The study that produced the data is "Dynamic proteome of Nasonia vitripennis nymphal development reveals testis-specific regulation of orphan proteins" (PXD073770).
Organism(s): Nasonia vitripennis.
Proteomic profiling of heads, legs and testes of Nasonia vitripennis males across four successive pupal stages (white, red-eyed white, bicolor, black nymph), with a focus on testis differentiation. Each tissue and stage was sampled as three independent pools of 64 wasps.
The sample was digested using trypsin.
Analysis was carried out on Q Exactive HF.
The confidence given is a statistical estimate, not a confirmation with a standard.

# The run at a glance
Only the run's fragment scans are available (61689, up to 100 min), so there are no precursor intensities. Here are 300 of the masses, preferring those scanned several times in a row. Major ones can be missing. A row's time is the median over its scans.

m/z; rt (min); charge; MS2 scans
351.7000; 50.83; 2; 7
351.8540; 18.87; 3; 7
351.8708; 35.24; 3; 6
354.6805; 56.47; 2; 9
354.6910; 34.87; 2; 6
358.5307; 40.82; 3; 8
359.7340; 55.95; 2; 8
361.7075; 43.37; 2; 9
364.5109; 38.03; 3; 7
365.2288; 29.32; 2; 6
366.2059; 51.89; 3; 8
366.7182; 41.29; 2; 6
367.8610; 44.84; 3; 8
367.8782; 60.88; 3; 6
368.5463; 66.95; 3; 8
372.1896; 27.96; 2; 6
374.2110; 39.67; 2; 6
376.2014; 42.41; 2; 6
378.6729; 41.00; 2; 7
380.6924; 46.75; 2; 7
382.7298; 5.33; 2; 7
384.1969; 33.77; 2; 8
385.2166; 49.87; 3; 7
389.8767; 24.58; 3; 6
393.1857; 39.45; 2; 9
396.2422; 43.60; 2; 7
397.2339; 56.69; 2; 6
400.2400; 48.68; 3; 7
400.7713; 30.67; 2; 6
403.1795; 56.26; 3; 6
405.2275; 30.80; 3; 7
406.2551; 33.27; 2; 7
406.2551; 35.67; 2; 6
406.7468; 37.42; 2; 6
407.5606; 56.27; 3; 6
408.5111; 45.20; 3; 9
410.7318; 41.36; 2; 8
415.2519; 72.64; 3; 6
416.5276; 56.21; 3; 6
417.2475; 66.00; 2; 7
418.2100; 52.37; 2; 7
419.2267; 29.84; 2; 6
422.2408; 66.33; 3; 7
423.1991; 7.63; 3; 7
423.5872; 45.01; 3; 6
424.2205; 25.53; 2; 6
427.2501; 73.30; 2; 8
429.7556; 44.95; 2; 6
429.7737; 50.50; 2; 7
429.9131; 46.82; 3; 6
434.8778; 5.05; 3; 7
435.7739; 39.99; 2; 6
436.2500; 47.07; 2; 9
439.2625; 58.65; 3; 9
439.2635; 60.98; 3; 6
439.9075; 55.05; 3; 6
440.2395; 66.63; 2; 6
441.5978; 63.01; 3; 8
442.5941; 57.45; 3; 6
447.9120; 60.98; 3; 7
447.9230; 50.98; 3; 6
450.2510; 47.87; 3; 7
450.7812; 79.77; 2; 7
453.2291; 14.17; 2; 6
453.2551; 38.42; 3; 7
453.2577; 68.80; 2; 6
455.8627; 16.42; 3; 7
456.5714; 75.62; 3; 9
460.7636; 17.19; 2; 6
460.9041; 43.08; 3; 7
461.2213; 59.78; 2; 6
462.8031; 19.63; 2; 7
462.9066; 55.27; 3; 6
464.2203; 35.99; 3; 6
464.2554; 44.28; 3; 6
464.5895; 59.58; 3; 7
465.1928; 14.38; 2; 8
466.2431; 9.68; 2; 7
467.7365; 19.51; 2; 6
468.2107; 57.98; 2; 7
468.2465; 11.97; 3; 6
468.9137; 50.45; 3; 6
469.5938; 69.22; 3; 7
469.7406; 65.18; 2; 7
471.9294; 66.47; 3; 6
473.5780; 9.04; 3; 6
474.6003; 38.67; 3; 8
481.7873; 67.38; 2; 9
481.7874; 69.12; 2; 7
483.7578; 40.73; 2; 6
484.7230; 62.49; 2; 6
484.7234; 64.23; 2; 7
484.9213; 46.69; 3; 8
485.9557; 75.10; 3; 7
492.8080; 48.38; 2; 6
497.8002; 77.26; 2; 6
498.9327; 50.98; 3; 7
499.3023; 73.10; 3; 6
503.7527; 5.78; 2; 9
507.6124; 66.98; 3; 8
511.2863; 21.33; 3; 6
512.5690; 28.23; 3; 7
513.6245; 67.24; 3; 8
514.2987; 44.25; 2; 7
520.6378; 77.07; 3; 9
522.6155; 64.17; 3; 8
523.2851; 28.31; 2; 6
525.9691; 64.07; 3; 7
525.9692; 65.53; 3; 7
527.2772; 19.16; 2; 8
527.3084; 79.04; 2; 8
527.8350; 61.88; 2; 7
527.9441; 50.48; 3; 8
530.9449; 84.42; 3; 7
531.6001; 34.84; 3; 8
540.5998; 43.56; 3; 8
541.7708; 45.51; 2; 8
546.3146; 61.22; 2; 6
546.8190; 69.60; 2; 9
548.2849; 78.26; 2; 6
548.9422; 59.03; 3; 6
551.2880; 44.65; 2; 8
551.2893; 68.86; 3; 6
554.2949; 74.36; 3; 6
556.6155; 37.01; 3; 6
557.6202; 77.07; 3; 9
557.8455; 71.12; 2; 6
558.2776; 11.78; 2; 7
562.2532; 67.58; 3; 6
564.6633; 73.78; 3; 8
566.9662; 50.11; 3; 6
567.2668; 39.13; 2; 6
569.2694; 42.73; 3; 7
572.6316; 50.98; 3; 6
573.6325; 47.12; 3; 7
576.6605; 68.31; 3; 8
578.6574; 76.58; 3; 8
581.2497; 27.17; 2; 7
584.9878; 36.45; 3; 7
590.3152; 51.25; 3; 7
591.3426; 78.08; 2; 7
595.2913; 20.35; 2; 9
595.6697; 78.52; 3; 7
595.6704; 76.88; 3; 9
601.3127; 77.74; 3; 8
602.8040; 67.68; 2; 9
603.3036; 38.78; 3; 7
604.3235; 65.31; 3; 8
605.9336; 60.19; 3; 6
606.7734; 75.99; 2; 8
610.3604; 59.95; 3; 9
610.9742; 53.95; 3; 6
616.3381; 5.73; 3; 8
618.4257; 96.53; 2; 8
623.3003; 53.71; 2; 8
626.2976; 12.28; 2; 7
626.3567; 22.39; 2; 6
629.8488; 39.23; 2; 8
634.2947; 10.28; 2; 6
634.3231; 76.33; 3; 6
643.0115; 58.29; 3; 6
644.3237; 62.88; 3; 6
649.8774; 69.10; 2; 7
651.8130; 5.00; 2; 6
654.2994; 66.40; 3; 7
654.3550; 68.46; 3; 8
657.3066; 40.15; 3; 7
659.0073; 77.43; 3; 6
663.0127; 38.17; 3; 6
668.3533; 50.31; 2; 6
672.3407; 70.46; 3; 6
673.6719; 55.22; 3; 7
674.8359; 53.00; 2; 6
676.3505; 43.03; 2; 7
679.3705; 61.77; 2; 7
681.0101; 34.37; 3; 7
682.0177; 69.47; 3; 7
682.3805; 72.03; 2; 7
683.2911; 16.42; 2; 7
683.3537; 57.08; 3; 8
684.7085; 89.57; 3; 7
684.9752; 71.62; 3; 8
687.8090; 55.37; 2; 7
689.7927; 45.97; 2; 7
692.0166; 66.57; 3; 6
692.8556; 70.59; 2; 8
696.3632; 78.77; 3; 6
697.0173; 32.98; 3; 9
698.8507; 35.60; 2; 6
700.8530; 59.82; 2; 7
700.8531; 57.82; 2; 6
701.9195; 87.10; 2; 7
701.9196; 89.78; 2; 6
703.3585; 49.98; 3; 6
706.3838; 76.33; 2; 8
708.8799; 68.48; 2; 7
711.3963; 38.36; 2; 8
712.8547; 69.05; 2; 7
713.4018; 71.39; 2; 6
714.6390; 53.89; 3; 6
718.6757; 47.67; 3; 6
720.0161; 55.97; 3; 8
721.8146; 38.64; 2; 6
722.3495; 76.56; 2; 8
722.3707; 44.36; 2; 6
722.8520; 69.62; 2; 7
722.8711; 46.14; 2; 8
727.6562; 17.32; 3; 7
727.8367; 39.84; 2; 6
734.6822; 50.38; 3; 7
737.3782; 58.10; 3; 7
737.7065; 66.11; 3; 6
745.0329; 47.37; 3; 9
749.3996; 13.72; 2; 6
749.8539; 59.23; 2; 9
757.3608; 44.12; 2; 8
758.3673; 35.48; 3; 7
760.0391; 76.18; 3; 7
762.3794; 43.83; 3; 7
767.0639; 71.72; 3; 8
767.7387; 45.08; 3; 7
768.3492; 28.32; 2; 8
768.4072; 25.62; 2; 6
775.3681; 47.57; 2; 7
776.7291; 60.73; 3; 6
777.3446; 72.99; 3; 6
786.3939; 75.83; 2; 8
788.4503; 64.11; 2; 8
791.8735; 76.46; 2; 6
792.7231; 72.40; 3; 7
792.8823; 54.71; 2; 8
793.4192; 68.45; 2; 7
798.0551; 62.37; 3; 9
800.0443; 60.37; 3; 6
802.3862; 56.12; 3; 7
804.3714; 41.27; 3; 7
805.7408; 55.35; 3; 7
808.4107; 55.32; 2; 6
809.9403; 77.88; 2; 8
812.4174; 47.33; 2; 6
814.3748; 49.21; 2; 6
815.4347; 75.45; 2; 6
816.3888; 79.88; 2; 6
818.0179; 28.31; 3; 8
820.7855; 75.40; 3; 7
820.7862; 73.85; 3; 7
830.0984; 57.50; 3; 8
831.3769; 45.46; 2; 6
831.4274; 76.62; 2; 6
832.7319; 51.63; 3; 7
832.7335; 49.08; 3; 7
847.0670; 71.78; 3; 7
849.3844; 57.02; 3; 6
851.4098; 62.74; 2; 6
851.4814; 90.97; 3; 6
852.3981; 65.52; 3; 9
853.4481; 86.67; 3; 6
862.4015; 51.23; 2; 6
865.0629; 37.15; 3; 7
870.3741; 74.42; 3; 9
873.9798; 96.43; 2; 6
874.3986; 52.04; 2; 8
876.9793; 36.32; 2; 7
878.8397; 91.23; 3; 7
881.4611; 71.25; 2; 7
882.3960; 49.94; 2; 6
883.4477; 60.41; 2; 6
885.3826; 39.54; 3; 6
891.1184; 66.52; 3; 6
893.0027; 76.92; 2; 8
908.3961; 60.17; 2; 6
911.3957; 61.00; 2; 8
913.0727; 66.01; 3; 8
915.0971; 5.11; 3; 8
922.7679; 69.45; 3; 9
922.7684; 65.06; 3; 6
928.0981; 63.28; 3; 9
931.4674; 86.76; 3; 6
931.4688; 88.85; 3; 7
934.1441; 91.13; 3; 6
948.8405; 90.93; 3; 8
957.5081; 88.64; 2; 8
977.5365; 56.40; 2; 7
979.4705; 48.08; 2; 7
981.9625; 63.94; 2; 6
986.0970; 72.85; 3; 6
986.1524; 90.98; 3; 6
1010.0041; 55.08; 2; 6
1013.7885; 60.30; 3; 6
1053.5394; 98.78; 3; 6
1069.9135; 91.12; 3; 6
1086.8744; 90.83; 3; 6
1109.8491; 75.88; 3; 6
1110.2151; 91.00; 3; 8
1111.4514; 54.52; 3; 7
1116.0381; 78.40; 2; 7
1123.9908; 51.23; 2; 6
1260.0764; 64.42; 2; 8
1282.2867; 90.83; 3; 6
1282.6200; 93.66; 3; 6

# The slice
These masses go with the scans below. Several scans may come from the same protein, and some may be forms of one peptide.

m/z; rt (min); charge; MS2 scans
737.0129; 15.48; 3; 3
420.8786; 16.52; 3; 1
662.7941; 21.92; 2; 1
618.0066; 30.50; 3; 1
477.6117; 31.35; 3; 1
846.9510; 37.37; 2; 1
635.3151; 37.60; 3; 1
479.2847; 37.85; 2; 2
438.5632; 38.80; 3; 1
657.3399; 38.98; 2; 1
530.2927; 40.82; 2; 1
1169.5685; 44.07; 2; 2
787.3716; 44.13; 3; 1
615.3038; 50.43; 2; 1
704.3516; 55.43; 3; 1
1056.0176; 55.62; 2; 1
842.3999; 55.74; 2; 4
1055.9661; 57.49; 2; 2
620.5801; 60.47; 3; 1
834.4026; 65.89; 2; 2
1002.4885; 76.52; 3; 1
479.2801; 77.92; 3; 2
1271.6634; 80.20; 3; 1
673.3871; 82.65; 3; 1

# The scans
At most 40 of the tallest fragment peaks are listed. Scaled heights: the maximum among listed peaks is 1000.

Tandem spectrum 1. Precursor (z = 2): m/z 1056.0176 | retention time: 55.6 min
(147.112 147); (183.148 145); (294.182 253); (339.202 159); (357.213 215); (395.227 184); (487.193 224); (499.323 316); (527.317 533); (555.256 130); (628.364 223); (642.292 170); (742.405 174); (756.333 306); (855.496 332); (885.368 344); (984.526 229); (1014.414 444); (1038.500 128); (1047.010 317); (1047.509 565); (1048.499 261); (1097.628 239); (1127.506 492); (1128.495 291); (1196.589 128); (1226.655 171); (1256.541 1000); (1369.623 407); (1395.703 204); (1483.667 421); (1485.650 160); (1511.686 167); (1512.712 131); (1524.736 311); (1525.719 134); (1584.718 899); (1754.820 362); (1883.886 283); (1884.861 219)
Ranked matches: {"KVEGITNIELEENSC[Carbamidomethyl]TFK": "secure"}
Source protein: Agenet-like domain-containing protein (100121281, A0A7M7HC41)
Assignments: {"147.112": "y1", "294.182": "y2", "395.227": "y3", "555.256": "y4", "642.292": "y5", "756.333": "y6", "885.368": "y7", "1014.414": "y8", "1127.506": "y9", "1256.541": "y10", "1369.623": "y11", "1483.667": "y12", "1584.718": "y13", "1754.820": "y15", "1883.886": "y16", "357.213": "b3", "527.317": "b5", "628.364": "b6", "742.405": "b7", "855.496": "b8", "984.526": "b9", "1097.628": "b10", "1226.655": "b11", "339.202": "b3-H2O", "499.323": "a5", "1047.010": "precursor-H2O^2", "1047.509": "precursor-NH3^2"}

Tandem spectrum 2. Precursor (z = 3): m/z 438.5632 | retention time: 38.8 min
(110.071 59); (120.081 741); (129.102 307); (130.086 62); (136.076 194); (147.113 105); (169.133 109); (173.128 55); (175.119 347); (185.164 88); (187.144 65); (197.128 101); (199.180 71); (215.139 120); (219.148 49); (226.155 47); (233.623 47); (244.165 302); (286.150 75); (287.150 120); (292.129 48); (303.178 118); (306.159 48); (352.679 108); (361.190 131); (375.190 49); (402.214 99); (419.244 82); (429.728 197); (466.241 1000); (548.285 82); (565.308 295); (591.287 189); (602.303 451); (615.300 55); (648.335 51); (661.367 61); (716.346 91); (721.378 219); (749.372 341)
Ranked matches: {"FRPSNFVYQR": "secure"}
Source protein: Agenet-like domain-containing protein (100121281, A0A7M7HC41)
Assignments: {"175.119": "y1", "303.178": "y2", "466.241": "y3", "233.623": "y3^2", "565.308": "y4", "602.303": "b5", "749.372": "b6", "375.190": "b6^2", "286.150": "y2-NH3", "548.285": "y4-NH3", "287.150": "b2-NH3", "721.378": "a6", "292.129": "int. YQ", "120.081": "immonium F", "136.076": "immonium Y"}

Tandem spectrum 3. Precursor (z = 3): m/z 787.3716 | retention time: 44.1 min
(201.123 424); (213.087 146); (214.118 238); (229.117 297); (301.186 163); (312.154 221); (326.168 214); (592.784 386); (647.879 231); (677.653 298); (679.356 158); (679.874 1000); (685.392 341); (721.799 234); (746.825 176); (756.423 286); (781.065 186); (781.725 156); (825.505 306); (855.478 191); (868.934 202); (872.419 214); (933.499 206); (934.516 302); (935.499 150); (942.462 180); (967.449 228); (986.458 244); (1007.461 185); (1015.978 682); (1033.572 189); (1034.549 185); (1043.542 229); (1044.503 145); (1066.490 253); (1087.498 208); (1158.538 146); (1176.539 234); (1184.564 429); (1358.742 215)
Ranked matches: {"EVTPSNNDILAPTNSNNQQGPK plus a sodium ion in place of a proton (+21.982 Da), site not determined": "uncertain"}
Source protein: Agenet-like domain-containing protein (100121281, A0A7M7HC41), if the peptide is right
Assignments: {"301.186": "y3", "872.419": "y8", "986.458": "y9", "1087.498": "y10", "1184.564": "y11", "592.784": "y11^2", "967.449": "y18^2", "1015.978": "y19^2", "677.653": "y19^3", "1066.490": "y20^2", "229.117": "b2", "1176.539": "b11", "1007.461": "y19-NH3^2", "312.154": "b3-H2O", "1158.538": "b11-H2O", "201.123": "a2"}

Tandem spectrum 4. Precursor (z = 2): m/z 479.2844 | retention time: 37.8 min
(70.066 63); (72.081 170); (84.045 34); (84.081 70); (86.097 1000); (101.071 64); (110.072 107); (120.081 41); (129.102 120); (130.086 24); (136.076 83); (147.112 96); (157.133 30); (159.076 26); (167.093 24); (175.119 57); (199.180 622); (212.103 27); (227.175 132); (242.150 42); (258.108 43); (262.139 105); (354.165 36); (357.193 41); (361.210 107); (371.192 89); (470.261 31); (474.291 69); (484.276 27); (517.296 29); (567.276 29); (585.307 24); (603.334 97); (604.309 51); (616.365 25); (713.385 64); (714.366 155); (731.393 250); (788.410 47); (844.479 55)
Ranked matches: {"IIQEIVDK": "secure"}
Source protein: Agenet-like domain-containing protein (100121281, A0A7M7HC41)
Assignments: {"147.112": "y1", "262.139": "y2", "361.210": "y3", "474.291": "y4", "603.334": "y5", "731.393": "y6", "844.479": "y7", "227.175": "b2", "484.276": "b4", "129.102": "y1-H2O", "130.086": "y1-NH3", "713.385": "y6-H2O", "714.366": "y6-NH3", "357.193": "y6-H2O^2", "199.180": "a2", "242.150": "int. IQ", "258.108": "int. QE", "371.192": "int. IQE", "470.261": "int. QEIV", "72.081": "immonium V", "84.045": "immonium E-H2O", "84.081": "immonium K-NH3", "86.097": "immonium L/I", "101.071": "immonium Q"}

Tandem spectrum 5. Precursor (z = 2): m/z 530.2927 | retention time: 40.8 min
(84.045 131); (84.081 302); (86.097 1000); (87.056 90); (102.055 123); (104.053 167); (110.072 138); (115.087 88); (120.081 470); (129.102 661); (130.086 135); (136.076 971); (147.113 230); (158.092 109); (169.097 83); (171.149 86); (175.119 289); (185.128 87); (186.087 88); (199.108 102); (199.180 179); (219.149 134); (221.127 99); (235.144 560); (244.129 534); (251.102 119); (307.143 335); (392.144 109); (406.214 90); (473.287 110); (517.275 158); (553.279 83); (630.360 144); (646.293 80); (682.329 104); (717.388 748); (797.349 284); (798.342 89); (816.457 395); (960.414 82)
Ranked matches: {"SGVVSIENVR": "secure"}
Source protein: Agenet-like domain-containing protein (100121281, A0A7M7HC41)
Assignments: {"175.119": "y1", "517.275": "y4", "630.360": "y5", "717.388": "y6", "816.457": "y7", "244.129": "b3", "158.092": "y1-NH3", "84.045": "immonium E-H2O", "86.097": "immonium L/I", "87.056": "immonium N", "102.055": "immonium E"}

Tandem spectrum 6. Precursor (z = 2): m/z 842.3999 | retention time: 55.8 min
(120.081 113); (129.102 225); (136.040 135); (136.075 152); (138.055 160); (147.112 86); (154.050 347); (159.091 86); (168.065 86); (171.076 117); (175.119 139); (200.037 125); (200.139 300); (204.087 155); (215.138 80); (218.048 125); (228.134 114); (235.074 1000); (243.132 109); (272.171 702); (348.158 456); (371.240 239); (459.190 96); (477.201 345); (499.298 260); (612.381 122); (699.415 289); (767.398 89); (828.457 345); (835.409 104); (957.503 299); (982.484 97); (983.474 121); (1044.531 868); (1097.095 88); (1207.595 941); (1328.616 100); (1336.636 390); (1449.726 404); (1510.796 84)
Ranked matches: {"SM[Oxidation]LEYSEESIQVPR": "secure"}
Source protein: Agenet-like domain-containing protein (100121281, A0A7M7HC41)
Assignments: {"175.119": "y1", "272.171": "y2", "371.240": "y3", "499.298": "y4", "612.381": "y5", "699.415": "y6", "828.457": "y7", "957.503": "y8", "1044.531": "y9", "1207.595": "y10", "1336.636": "y11", "1449.726": "y12", "235.074": "b2", "348.158": "b3", "477.201": "b4", "171.076": "b2-CH4SO", "459.190": "b4-H2O", "200.139": "int. QV-CO", "215.138": "int. LE-CO", "228.134": "int. QV", "243.132": "int. LE", "136.075": "immonium Y"}

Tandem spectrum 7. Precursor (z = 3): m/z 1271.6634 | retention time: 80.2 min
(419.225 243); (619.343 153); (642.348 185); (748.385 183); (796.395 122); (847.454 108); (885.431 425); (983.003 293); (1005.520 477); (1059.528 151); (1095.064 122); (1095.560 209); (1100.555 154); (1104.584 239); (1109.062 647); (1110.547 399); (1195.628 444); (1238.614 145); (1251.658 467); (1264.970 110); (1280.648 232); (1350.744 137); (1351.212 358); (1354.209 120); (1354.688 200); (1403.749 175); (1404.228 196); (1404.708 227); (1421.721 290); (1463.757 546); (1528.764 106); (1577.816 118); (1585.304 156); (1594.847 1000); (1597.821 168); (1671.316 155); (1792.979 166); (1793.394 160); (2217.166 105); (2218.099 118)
Ranked matches: {"VKIEGDNEPQPTIPREEGQVPFVFVGTVESISNAK picked at isotope +2": "probable"}
Source protein: Agenet-like domain-containing protein (100121281, A0A7M7HC41)
Assignments: {"419.225": "y4", "619.343": "y6", "748.385": "y7", "847.454": "y8", "1005.520": "y10", "1104.584": "y11", "1251.658": "y12", "1350.744": "y13", "1594.847": "y15", "1195.628": "y22^2", "1351.212": "y25^2", "1463.757": "y27^2", "1585.304": "y29^2", "1671.316": "y31^2", "642.348": "b6", "885.431": "b8", "1110.547": "b10", "1421.721": "b13", "1059.528": "b19^2", "1109.062": "b20^2", "1280.648": "b23^2", "1354.209": "b24^2", "1403.749": "b25^2", "1577.816": "y15-NH3", "1404.708": "b13-NH3", "1100.555": "b20-NH3^2", "1264.970": "precursor-H2O^3"}

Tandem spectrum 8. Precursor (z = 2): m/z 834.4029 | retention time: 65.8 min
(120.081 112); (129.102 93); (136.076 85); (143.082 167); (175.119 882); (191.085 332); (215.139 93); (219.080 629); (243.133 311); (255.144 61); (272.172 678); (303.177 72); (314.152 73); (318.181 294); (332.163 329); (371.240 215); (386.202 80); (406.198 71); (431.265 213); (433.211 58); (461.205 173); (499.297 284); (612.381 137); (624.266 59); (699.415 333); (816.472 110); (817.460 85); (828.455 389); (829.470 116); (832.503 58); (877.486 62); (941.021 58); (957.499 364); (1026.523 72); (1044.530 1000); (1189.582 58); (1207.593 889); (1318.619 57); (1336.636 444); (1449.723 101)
Compared with scan 6, this peptide measures about 15.99 Da lighter. The peaks in common include that scan's y5, y6, y7, y8, y9, y10, y11 and y12. Moved by the same mass: scan 6's b2 to 219.080, b3 to 332.163, b4 to 461.205.
Ranked matches: {"SMLEYSEESIQVPR": "secure"}
Source protein: Agenet-like domain-containing protein (100121281, A0A7M7HC41)
Assignments: {"175.119": "y1", "272.172": "y2", "371.240": "y3", "499.297": "y4", "612.381": "y5", "699.415": "y6", "828.455": "y7", "957.499": "y8", "1044.530": "y9", "1207.593": "y10", "1336.636": "y11", "1449.723": "y12", "219.080": "b2", "332.163": "b3", "461.205": "b4", "624.266": "b5", "255.144": "y2-NH3", "1026.523": "y9-H2O", "1189.582": "y10-H2O", "1318.619": "y11-H2O", "314.152": "b3-H2O", "191.085": "a2", "433.211": "a4", "215.139": "int. LE-CO", "243.133": "int. LE", "406.198": "int. LEY", "136.076": "immonium Y"}

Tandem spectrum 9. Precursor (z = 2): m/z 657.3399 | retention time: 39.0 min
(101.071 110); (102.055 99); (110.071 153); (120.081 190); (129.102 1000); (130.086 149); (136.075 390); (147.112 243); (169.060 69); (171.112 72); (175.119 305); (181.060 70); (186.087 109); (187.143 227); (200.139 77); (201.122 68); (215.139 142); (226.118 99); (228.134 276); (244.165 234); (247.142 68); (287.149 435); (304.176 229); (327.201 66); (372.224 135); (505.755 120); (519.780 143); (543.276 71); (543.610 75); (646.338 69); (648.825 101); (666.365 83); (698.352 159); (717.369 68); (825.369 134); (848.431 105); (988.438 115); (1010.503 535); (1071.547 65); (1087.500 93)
Ranked matches: {"FRPSNFVYQR": "probable"}
Source protein: Agenet-like domain-containing protein (100121281, A0A7M7HC41)
Assignments: {"175.119": "y1", "1010.503": "y8", "505.755": "y8^2", "304.176": "b2", "848.431": "b7", "287.149": "b2-NH3", "648.825": "precursor-NH3^2", "101.071": "immonium Q", "120.081": "immonium F", "136.075": "immonium Y"}

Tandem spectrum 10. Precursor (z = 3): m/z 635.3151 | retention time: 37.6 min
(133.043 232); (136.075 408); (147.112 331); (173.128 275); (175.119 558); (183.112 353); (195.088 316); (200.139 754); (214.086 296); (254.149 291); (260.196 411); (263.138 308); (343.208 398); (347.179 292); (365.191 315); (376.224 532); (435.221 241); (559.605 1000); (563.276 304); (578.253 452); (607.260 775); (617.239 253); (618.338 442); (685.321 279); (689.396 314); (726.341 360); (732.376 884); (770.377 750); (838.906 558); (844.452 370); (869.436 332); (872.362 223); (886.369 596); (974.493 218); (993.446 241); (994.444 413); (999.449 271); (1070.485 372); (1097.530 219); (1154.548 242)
Ranked matches: {"NIHGINTGPMHNFQPAR": "secure"}
Source protein: Agenet-like domain-containing protein (100121281, A0A7M7HC41)
Assignments: {"175.119": "y1", "343.208": "y3", "618.338": "y5", "732.376": "y6", "869.436": "y7", "435.221": "y7^2", "1097.530": "y9", "1154.548": "y10", "685.321": "y12^2", "770.377": "y14^2", "838.906": "y15^2", "559.605": "y15^3", "365.191": "b3", "347.179": "b3-H2O", "200.139": "a2"}

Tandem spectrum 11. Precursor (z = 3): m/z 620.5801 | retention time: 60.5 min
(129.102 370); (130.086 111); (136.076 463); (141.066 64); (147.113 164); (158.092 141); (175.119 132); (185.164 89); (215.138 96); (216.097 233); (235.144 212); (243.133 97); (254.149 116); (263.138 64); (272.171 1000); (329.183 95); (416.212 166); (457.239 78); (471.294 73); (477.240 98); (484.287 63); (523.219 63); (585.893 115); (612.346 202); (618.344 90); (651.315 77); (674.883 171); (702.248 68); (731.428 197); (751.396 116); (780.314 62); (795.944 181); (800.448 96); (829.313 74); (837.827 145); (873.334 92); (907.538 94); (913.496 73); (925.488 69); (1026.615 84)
Ranked matches: unassigned

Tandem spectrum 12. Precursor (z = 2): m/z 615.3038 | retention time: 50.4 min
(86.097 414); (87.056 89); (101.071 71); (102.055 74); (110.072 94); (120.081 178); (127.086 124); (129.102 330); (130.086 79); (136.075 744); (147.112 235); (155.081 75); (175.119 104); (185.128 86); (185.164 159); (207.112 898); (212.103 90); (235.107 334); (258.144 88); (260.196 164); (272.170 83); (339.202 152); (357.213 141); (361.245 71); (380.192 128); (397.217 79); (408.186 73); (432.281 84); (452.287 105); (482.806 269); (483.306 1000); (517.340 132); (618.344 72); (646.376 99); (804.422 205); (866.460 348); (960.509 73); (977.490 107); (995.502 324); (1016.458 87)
Ranked matches: {"AYEGYEGSLLK": "secure"}
Source protein: RRM domain-containing protein (A0A7M7QSY6)
Assignments: {"147.112": "y1", "260.196": "y2", "646.376": "y6", "866.460": "y8", "995.502": "y9", "235.107": "b2", "129.102": "y1-H2O", "130.086": "y1-NH3", "977.490": "y9-H2O", "207.112": "a2", "258.144": "int. GSL", "86.097": "immonium L/I", "102.055": "immonium E", "136.075": "immonium Y"}

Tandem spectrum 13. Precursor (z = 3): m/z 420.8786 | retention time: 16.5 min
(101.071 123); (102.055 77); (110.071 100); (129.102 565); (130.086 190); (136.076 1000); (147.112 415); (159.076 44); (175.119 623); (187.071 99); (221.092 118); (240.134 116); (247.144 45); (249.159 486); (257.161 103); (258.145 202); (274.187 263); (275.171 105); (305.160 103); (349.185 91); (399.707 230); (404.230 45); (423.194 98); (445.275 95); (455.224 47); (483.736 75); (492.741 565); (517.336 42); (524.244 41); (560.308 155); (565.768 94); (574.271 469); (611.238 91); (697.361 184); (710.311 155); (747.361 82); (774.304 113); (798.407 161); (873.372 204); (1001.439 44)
Ranked matches: {"IYGETHDAVQK": "secure"}
Source protein: Agenet-like domain-containing protein (100121281, A0A7M7HC41)
Assignments: {"147.112": "y1", "275.171": "y2", "445.275": "y4", "560.308": "y5", "697.361": "y6", "349.185": "y6^2", "798.407": "y7", "399.707": "y7^2", "492.741": "y9^2", "574.271": "y10^2", "129.102": "y1-H2O", "130.086": "y1-NH3", "257.161": "y2-H2O", "258.145": "y2-NH3", "455.224": "y8-H2O^2", "483.736": "y9-H2O^2", "249.159": "a2", "159.076": "int. GE-CO", "187.071": "int. GE", "221.092": "int. YG", "423.194": "int. HDAV", "101.071": "immonium Q", "102.055": "immonium E", "110.071": "immonium H", "136.076": "immonium Y"}

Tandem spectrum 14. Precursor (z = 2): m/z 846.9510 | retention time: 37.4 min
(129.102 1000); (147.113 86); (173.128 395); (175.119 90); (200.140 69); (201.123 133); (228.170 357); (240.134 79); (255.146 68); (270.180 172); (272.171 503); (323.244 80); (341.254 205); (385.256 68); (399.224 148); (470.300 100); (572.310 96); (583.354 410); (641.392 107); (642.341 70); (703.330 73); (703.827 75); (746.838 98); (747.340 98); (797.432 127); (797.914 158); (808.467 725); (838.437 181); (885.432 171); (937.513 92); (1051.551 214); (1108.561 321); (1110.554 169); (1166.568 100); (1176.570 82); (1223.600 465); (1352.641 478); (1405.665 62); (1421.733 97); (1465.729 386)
Ranked matches: {"VKIEGDNEPQPTIPR": "secure"}
Source protein: Agenet-like domain-containing protein (100121281, A0A7M7HC41)
Assignments: {"175.119": "y1", "272.171": "y2", "385.256": "y3", "583.354": "y5", "808.467": "y7", "937.513": "y8", "1051.551": "y9", "1166.568": "y10", "1223.600": "y11", "1352.641": "y12", "1465.729": "y13", "228.170": "b2", "341.254": "b3", "470.300": "b4", "642.341": "b6", "885.432": "b8", "1110.554": "b10", "1421.733": "b13", "255.146": "y2-NH3", "323.244": "b3-H2O", "838.437": "precursor-NH3^2"}

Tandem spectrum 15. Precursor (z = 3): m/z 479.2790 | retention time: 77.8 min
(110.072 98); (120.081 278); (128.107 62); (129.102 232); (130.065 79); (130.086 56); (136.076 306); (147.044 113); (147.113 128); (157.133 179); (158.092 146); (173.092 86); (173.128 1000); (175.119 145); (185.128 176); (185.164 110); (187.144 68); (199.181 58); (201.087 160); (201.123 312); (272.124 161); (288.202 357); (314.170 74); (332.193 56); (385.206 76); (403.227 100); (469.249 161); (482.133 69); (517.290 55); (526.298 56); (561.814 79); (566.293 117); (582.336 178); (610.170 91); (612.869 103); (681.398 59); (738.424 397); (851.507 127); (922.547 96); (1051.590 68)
Ranked matches: {"SIIAEALGVIHNAK": "secure"}
Source protein: Uncharacterized protein (A0A7M7PXL8)
Assignments: {"147.113": "y1", "332.193": "y3", "469.249": "y4", "582.336": "y5", "681.398": "y6", "738.424": "y7", "851.507": "y8", "922.547": "y9", "1051.590": "y10", "526.298": "y10^2", "561.814": "y11^2", "201.123": "b2", "129.102": "y1-H2O", "130.086": "y1-NH3", "517.290": "y10-H2O^2", "173.128": "a2", "157.133": "int. IA-CO", "173.092": "int. AE-CO", "185.128": "int. IA", "201.087": "int. AE", "272.124": "int. AEA", "314.170": "int. IAE", "385.206": "int. IAEA", "110.072": "immonium H"}

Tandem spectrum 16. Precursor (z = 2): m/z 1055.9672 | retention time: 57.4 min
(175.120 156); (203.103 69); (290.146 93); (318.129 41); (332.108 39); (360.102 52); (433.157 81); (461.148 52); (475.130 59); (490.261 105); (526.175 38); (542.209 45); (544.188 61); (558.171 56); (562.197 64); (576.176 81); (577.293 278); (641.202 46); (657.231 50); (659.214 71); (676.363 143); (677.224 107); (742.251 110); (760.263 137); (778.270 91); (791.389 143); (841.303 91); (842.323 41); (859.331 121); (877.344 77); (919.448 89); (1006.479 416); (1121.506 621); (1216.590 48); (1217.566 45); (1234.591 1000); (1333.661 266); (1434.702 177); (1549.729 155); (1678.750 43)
Ranked matches: {"TTDDEDTVLDSQDVSSIDR": "secure"}
Source protein: Agenet-like domain-containing protein (100121281, A0A7M7HC41)
Assignments: {"175.120": "y1", "290.146": "y2", "490.261": "y4", "577.293": "y5", "676.363": "y6", "791.389": "y7", "919.448": "y8", "1006.479": "y9", "1121.506": "y10", "1234.591": "y11", "1333.661": "y12", "1434.702": "y13", "1549.729": "y14", "203.103": "b2", "318.129": "b3", "433.157": "b4", "562.197": "b5", "677.224": "b6", "778.270": "b7", "877.344": "b8", "1216.590": "y11-H2O", "1217.566": "y11-NH3", "544.188": "b5-H2O", "659.214": "b6-H2O", "760.263": "b7-H2O", "859.331": "b8-H2O", "332.108": "int. TDD", "360.102": "int. DDE", "461.148": "int. TDDE", "475.130": "int. DDED"}

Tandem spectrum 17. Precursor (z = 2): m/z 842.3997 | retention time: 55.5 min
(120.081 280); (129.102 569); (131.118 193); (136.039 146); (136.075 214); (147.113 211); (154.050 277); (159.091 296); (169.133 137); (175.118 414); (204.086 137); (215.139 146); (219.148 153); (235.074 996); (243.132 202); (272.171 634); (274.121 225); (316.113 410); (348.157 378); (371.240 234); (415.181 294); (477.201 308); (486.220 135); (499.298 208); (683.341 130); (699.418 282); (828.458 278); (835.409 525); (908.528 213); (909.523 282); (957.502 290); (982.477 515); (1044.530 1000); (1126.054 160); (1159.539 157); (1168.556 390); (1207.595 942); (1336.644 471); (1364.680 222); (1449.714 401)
The same precursor as scan 6 and at about the same time. The peaks in common include scan 6's y4, y6, y7, y8, y9, y10, y11 and y12.
Ranked matches: {"SM[Oxidation]LEYSEESIQVPR": "secure"}
Source protein: Agenet-like domain-containing protein (100121281, A0A7M7HC41)
Assignments: {"175.118": "y1", "272.171": "y2", "371.240": "y3", "499.298": "y4", "699.418": "y6", "828.458": "y7", "957.502": "y8", "1044.530": "y9", "1207.595": "y10", "1336.644": "y11", "1449.714": "y12", "235.074": "b2", "348.157": "b3", "477.201": "b4", "215.139": "int. LE-CO", "243.132": "int. LE", "136.075": "immonium Y"}
Probable co-eluting peptide: LC[Carbamidomethyl]AESIKNNEPVWFGC[Carbamidomethyl]EVSKR, charge 3, m/z 841.74; its peaks: b2 274.121, y7 835.409, y8 982.477, b10 1159.539, y9 1168.556, y11 1364.680

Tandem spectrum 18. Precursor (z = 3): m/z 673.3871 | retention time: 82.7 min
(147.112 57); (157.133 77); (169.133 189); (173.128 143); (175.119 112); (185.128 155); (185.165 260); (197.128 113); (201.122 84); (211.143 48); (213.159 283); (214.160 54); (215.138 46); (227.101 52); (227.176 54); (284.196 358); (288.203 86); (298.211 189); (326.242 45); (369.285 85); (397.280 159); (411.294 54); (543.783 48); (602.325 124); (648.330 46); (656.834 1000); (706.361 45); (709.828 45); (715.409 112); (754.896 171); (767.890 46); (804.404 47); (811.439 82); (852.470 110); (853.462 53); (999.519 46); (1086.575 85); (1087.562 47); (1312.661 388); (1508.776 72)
Ranked matches: {"VLALLPVPESFHLANELR": "secure"}
Source protein: Ribosome assembly protein 1 (A0A7M7TCD5)
Assignments: {"175.119": "y1", "288.203": "y2", "602.325": "y5", "715.409": "y6", "852.470": "y7", "1086.575": "y9", "543.783": "y9^2", "1312.661": "y11", "656.834": "y11^2", "706.361": "y12^2", "1508.776": "y13", "754.896": "y13^2", "811.439": "y14^2", "213.159": "b2", "284.196": "b3", "397.280": "b4", "185.165": "a2", "369.285": "a4", "157.133": "int. LA-CO", "169.133": "int. PV-CO", "185.128": "int. LA", "197.128": "int. PV", "211.143": "int. LP", "227.101": "int. PE", "227.176": "int. LL", "298.211": "int. LAL", "411.294": "int. LALL", "214.160": "b2 isotope"}

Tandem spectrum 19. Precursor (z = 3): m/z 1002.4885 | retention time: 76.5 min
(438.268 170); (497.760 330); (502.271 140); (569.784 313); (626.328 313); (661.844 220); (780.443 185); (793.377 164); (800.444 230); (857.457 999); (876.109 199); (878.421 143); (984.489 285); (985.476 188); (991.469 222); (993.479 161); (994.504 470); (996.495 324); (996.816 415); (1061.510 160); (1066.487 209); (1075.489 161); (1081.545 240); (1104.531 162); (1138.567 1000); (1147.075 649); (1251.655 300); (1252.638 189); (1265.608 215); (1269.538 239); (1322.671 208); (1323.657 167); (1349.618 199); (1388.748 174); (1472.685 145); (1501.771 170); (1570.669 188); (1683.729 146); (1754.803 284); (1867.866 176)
Ranked matches: {"YTDEFNVREDLMGLAIGSHGANIQQAR": "probable"}
Source protein: Agenet-like domain-containing protein (100121281, A0A7M7HC41)
Assignments: {"502.271": "y4", "800.444": "y7", "857.457": "y8", "994.504": "y9", "497.760": "y9^2", "1081.545": "y10", "1138.567": "y11", "569.784": "y11^2", "1251.655": "y12", "626.328": "y12^2", "1322.671": "y13", "661.844": "y13^2", "876.109": "y24^3", "1269.538": "b10", "1570.669": "b13", "1754.803": "b15", "1867.866": "b16", "1066.487": "b19-NH3^2", "996.495": "precursor-H2O^3", "996.816": "precursor-NH3^3"}

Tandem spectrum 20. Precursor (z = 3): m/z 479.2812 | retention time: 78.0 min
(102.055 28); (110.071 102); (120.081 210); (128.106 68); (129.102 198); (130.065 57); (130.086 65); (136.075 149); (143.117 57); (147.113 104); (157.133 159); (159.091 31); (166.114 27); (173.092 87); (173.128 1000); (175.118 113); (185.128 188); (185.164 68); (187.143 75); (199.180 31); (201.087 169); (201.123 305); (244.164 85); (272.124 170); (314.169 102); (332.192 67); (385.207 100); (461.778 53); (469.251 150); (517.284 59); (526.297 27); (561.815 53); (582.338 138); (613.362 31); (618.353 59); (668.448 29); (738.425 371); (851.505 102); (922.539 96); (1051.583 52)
Same precursor as scan 15 and at about the same time. The peaks in common include that scan's y4, y5, y7, y8, y9, y10, y10^2 and y11^2.
Ranked matches: {"SIIAEALGVIHNAK": "secure"}
Source protein: Uncharacterized protein (A0A7M7PXL8)
Assignments: {"147.113": "y1", "332.192": "y3", "469.251": "y4", "582.338": "y5", "738.425": "y7", "851.505": "y8", "922.539": "y9", "461.778": "y9^2", "1051.583": "y10", "526.297": "y10^2", "561.815": "y11^2", "618.353": "y12^2", "201.123": "b2", "129.102": "y1-H2O", "130.086": "y1-NH3", "173.128": "a2", "157.133": "int. IA-CO", "173.092": "int. AE-CO", "185.128": "int. IA", "201.087": "int. AE", "272.124": "int. AEA", "314.169": "int. IAE", "385.207": "int. IAEA", "102.055": "immonium E", "110.071": "immonium H"}

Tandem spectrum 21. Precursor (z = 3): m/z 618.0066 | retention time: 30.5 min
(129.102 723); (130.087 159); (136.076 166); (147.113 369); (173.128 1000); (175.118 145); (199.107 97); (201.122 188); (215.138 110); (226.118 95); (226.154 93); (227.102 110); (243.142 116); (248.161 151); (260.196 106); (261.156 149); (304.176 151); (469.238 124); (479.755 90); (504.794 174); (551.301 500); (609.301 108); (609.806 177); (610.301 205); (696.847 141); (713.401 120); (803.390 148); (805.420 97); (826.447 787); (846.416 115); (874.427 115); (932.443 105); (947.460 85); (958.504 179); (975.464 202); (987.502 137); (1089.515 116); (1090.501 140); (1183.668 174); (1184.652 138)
Ranked matches: {"SLPENKPKPLTEEELK": "probable"}
Source protein: Ribosome assembly protein 1 (A0A7M7TCD5)
Assignments: {"147.113": "y1", "260.196": "y2", "958.504": "y8", "479.755": "y8^2", "1183.668": "y10", "713.401": "y12^2", "826.447": "y14^2", "551.301": "y14^3", "201.122": "b2", "129.102": "y1-H2O", "130.087": "y1-NH3", "173.128": "a2", "469.238": "int. PENK"}

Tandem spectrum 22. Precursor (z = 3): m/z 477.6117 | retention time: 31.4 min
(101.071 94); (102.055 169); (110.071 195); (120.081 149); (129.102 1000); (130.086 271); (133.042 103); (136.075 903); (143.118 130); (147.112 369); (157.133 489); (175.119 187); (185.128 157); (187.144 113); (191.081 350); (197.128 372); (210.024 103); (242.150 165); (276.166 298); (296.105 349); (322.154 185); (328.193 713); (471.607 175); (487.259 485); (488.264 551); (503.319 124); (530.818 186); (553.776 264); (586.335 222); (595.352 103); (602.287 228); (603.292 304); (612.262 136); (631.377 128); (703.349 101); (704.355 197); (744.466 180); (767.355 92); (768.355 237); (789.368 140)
Ranked matches: {"QLESTKLQTVGVK": "secure"}
Source protein: Agenet-like domain-containing protein (100121281, A0A7M7HC41)
Assignments: {"147.112": "y1", "503.319": "y5", "631.377": "y6", "744.466": "y7", "530.818": "y10^2", "595.352": "y11^2", "242.150": "b2", "129.102": "y1-H2O", "130.086": "y1-NH3", "586.335": "y11-H2O^2", "101.071": "a1", "471.607": "precursor-H2O^3", "102.055": "immonium E"}

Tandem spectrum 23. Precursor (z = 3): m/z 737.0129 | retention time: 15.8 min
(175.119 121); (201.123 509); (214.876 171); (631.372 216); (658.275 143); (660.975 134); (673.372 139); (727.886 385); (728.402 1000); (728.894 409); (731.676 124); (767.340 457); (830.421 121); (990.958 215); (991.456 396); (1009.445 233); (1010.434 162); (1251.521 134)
Ranked matches: {"DLPPRGGHQGGQGGQGGGSGYGGR": "probable"}
Source protein: Agenet-like domain-containing protein (100121281, A0A7M7HC41)
Assignments: {"175.119": "y1", "767.340": "y9", "1009.445": "y12", "1251.521": "y15", "990.958": "y22^2", "660.975": "y22^3", "830.421": "b8", "201.123": "a2", "991.456": "y22^2 isotope"}

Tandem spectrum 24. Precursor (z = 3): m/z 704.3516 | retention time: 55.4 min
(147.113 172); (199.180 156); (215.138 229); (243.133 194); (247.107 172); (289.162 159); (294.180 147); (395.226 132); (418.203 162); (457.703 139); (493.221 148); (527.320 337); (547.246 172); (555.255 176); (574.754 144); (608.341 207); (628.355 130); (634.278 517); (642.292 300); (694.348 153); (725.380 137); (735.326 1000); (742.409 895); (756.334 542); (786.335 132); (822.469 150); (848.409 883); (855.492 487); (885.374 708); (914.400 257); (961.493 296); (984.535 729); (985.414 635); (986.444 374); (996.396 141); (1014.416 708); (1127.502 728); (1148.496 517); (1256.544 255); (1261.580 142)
Same neutral mass as scan 1, at another charge and at about the same time. Shared peaks include that scan's y3, y4, y5, y6, y7, y8, y9 and y10.
Ranked matches: {"KVEGITNIELEENSC[Carbamidomethyl]TFK": "secure"}
Source protein: Agenet-like domain-containing protein (100121281, A0A7M7HC41)
Assignments: {"147.113": "y1", "294.180": "y2", "395.226": "y3", "555.255": "y4", "642.292": "y5", "756.334": "y6", "885.374": "y7", "1014.416": "y8", "1127.502": "y9", "1256.544": "y10", "527.320": "b5", "742.409": "b7", "855.492": "b8", "984.535": "b9", "996.396": "y8-H2O", "725.380": "b7-NH3", "215.138": "int. IT", "243.133": "int. IE"}
Probable co-eluting peptide: AYDHVEAQAYILTSEEGGR, charge 3, m/z 703.67; its peaks: y3 289.162, y4 418.203, y5 547.246, y6 634.278, y7 735.326, b7 786.335, y8 848.409, b8 914.400, y9 961.493, b10 1148.496, b11 1261.580

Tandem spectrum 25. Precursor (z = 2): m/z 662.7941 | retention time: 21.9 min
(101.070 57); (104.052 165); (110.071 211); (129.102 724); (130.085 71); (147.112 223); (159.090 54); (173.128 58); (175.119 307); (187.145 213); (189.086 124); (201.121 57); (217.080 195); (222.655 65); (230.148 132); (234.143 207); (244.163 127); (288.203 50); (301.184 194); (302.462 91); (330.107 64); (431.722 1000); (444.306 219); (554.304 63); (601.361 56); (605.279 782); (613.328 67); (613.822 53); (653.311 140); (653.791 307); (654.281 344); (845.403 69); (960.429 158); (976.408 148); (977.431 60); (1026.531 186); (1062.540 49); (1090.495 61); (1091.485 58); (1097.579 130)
Ranked matches: {"DTMDSSEDRIR": "secure"}
Source protein: Agenet-like domain-containing protein (100121281, A0A7M7HC41)
Assignments: {"175.119": "y1", "288.203": "y2", "444.306": "y3", "431.722": "y7^2", "605.279": "y10^2", "217.080": "b2", "845.403": "y7-NH3", "960.429": "y8-NH3", "1090.495": "y9-H2O", "1091.485": "y9-NH3", "330.107": "b3-H2O", "189.086": "a2", "653.791": "precursor-H2O^2", "654.281": "precursor-NH3^2", "104.052": "immonium M"}

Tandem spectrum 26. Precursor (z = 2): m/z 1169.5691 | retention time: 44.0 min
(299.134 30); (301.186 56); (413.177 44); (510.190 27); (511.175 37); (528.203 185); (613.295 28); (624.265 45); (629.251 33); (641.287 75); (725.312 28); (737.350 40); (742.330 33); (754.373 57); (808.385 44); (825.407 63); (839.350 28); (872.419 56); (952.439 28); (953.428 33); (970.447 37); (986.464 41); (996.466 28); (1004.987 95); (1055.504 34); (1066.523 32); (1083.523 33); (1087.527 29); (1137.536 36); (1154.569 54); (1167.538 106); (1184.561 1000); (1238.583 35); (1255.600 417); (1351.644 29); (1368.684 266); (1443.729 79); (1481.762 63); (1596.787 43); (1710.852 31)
Ranked matches: {"EVTPSNNDILAPTNSNNQQGPK": "secure"}
Source protein: Agenet-like domain-containing protein (100121281, A0A7M7HC41)
Assignments: {"301.186": "y3", "872.419": "y8", "986.464": "y9", "1087.527": "y10", "1184.561": "y11", "1255.600": "y12", "1368.684": "y13", "1481.762": "y14", "1596.787": "y15", "1710.852": "y16", "1004.987": "y19^2", "1055.504": "y20^2", "742.330": "b7", "970.447": "b9", "1083.523": "b10", "1154.569": "b11", "1167.538": "y11-NH3", "1238.583": "y12-NH3", "1351.644": "y13-NH3", "996.466": "y19-NH3^2", "725.312": "b7-NH3", "839.350": "b8-H2O", "952.439": "b9-H2O", "953.428": "b9-NH3", "1137.536": "b11-NH3", "299.134": "int. PSN", "413.177": "int. PSNN", "528.203": "int. PSNND", "641.287": "int. PSNNDI"}

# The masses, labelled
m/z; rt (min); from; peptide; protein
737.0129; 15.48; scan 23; DLPPRGGHQGGQGGQGGGSGYGGR; Agenet-like domain-containing protein (A0A7M7HC41)
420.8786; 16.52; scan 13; IYGETHDAVQK; Agenet-like domain-containing protein (A0A7M7HC41)
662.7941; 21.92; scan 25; DTMDSSEDRIR; Agenet-like domain-containing protein (A0A7M7HC41)
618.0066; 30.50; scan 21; SLPENKPKPLTEEELK; Ribosome assembly protein 1 (A0A7M7TCD5)
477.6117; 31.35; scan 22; QLESTKLQTVGVK; Agenet-like domain-containing protein (A0A7M7HC41)
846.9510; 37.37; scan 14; VKIEGDNEPQPTIPR; Agenet-like domain-containing protein (A0A7M7HC41)
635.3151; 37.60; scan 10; NIHGINTGPMHNFQPAR; Agenet-like domain-containing protein (A0A7M7HC41)
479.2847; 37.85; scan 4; IIQEIVDK; Agenet-like domain-containing protein (A0A7M7HC41)
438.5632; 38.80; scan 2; FRPSNFVYQR; Agenet-like domain-containing protein (A0A7M7HC41)
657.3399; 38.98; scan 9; FRPSNFVYQR; Agenet-like domain-containing protein (A0A7M7HC41)
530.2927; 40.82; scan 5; SGVVSIENVR; Agenet-like domain-containing protein (A0A7M7HC41)
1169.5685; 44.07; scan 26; EVTPSNNDILAPTNSNNQQGPK; Agenet-like domain-containing protein (A0A7M7HC41)
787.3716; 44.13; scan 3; EVTPSNNDILAPTNSNNQQGPK + a sodium ion in place of a proton (+21.982 Da) (site open) (only a guess); Agenet-like domain-containing protein (A0A7M7HC41), if the peptide is right
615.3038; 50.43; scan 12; AYEGYEGSLLK; RRM domain-containing protein (A0A7M7QSY6)
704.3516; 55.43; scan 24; KVEGITNIELEENSC[Carbamidomethyl]TFK; Agenet-like domain-containing protein (A0A7M7HC41)
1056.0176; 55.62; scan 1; KVEGITNIELEENSC[Carbamidomethyl]TFK; Agenet-like domain-containing protein (A0A7M7HC41)
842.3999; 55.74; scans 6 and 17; SM[Oxidation]LEYSEESIQVPR; Agenet-like domain-containing protein (A0A7M7HC41)
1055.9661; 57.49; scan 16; TTDDEDTVLDSQDVSSIDR; Agenet-like domain-containing protein (A0A7M7HC41)
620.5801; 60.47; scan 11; not assigned; -
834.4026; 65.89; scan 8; SMLEYSEESIQVPR; Agenet-like domain-containing protein (A0A7M7HC41)
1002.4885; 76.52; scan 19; YTDEFNVREDLMGLAIGSHGANIQQAR; Agenet-like domain-containing protein (A0A7M7HC41)
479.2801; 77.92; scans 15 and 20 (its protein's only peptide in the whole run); SIIAEALGVIHNAK; Uncharacterized protein (A0A7M7PXL8) (rests on one peptide)
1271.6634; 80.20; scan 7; VKIEGDNEPQPTIPREEGQVPFVFVGTVESISNAK picked at isotope +2; Agenet-like domain-containing protein (A0A7M7HC41)
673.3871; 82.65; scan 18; VLALLPVPESFHLANELR; Ribosome assembly protein 1 (A0A7M7TCD5)

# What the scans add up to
- Scans 1, 2, 4, 5, 6, 7, 8, 9, 10, 13, 14, 16, 17, 19, 22, 23, 24, 25 and 26: 15 peptides of Agenet-like domain-containing protein (100121281, A0A7M7HC41). These scans cover residues 208-230, 244-299, 302-315, 328-380, 409-425, 465-499, 524-542 and 593-614 of its 642 residues. Scan 3 may belong here too.
- Scans 18 and 21: 2 peptides of Ribosome assembly protein 1 (A0A7M7TCD5). These scans cover residues 424-439 and 959-976 of its 1055 residues.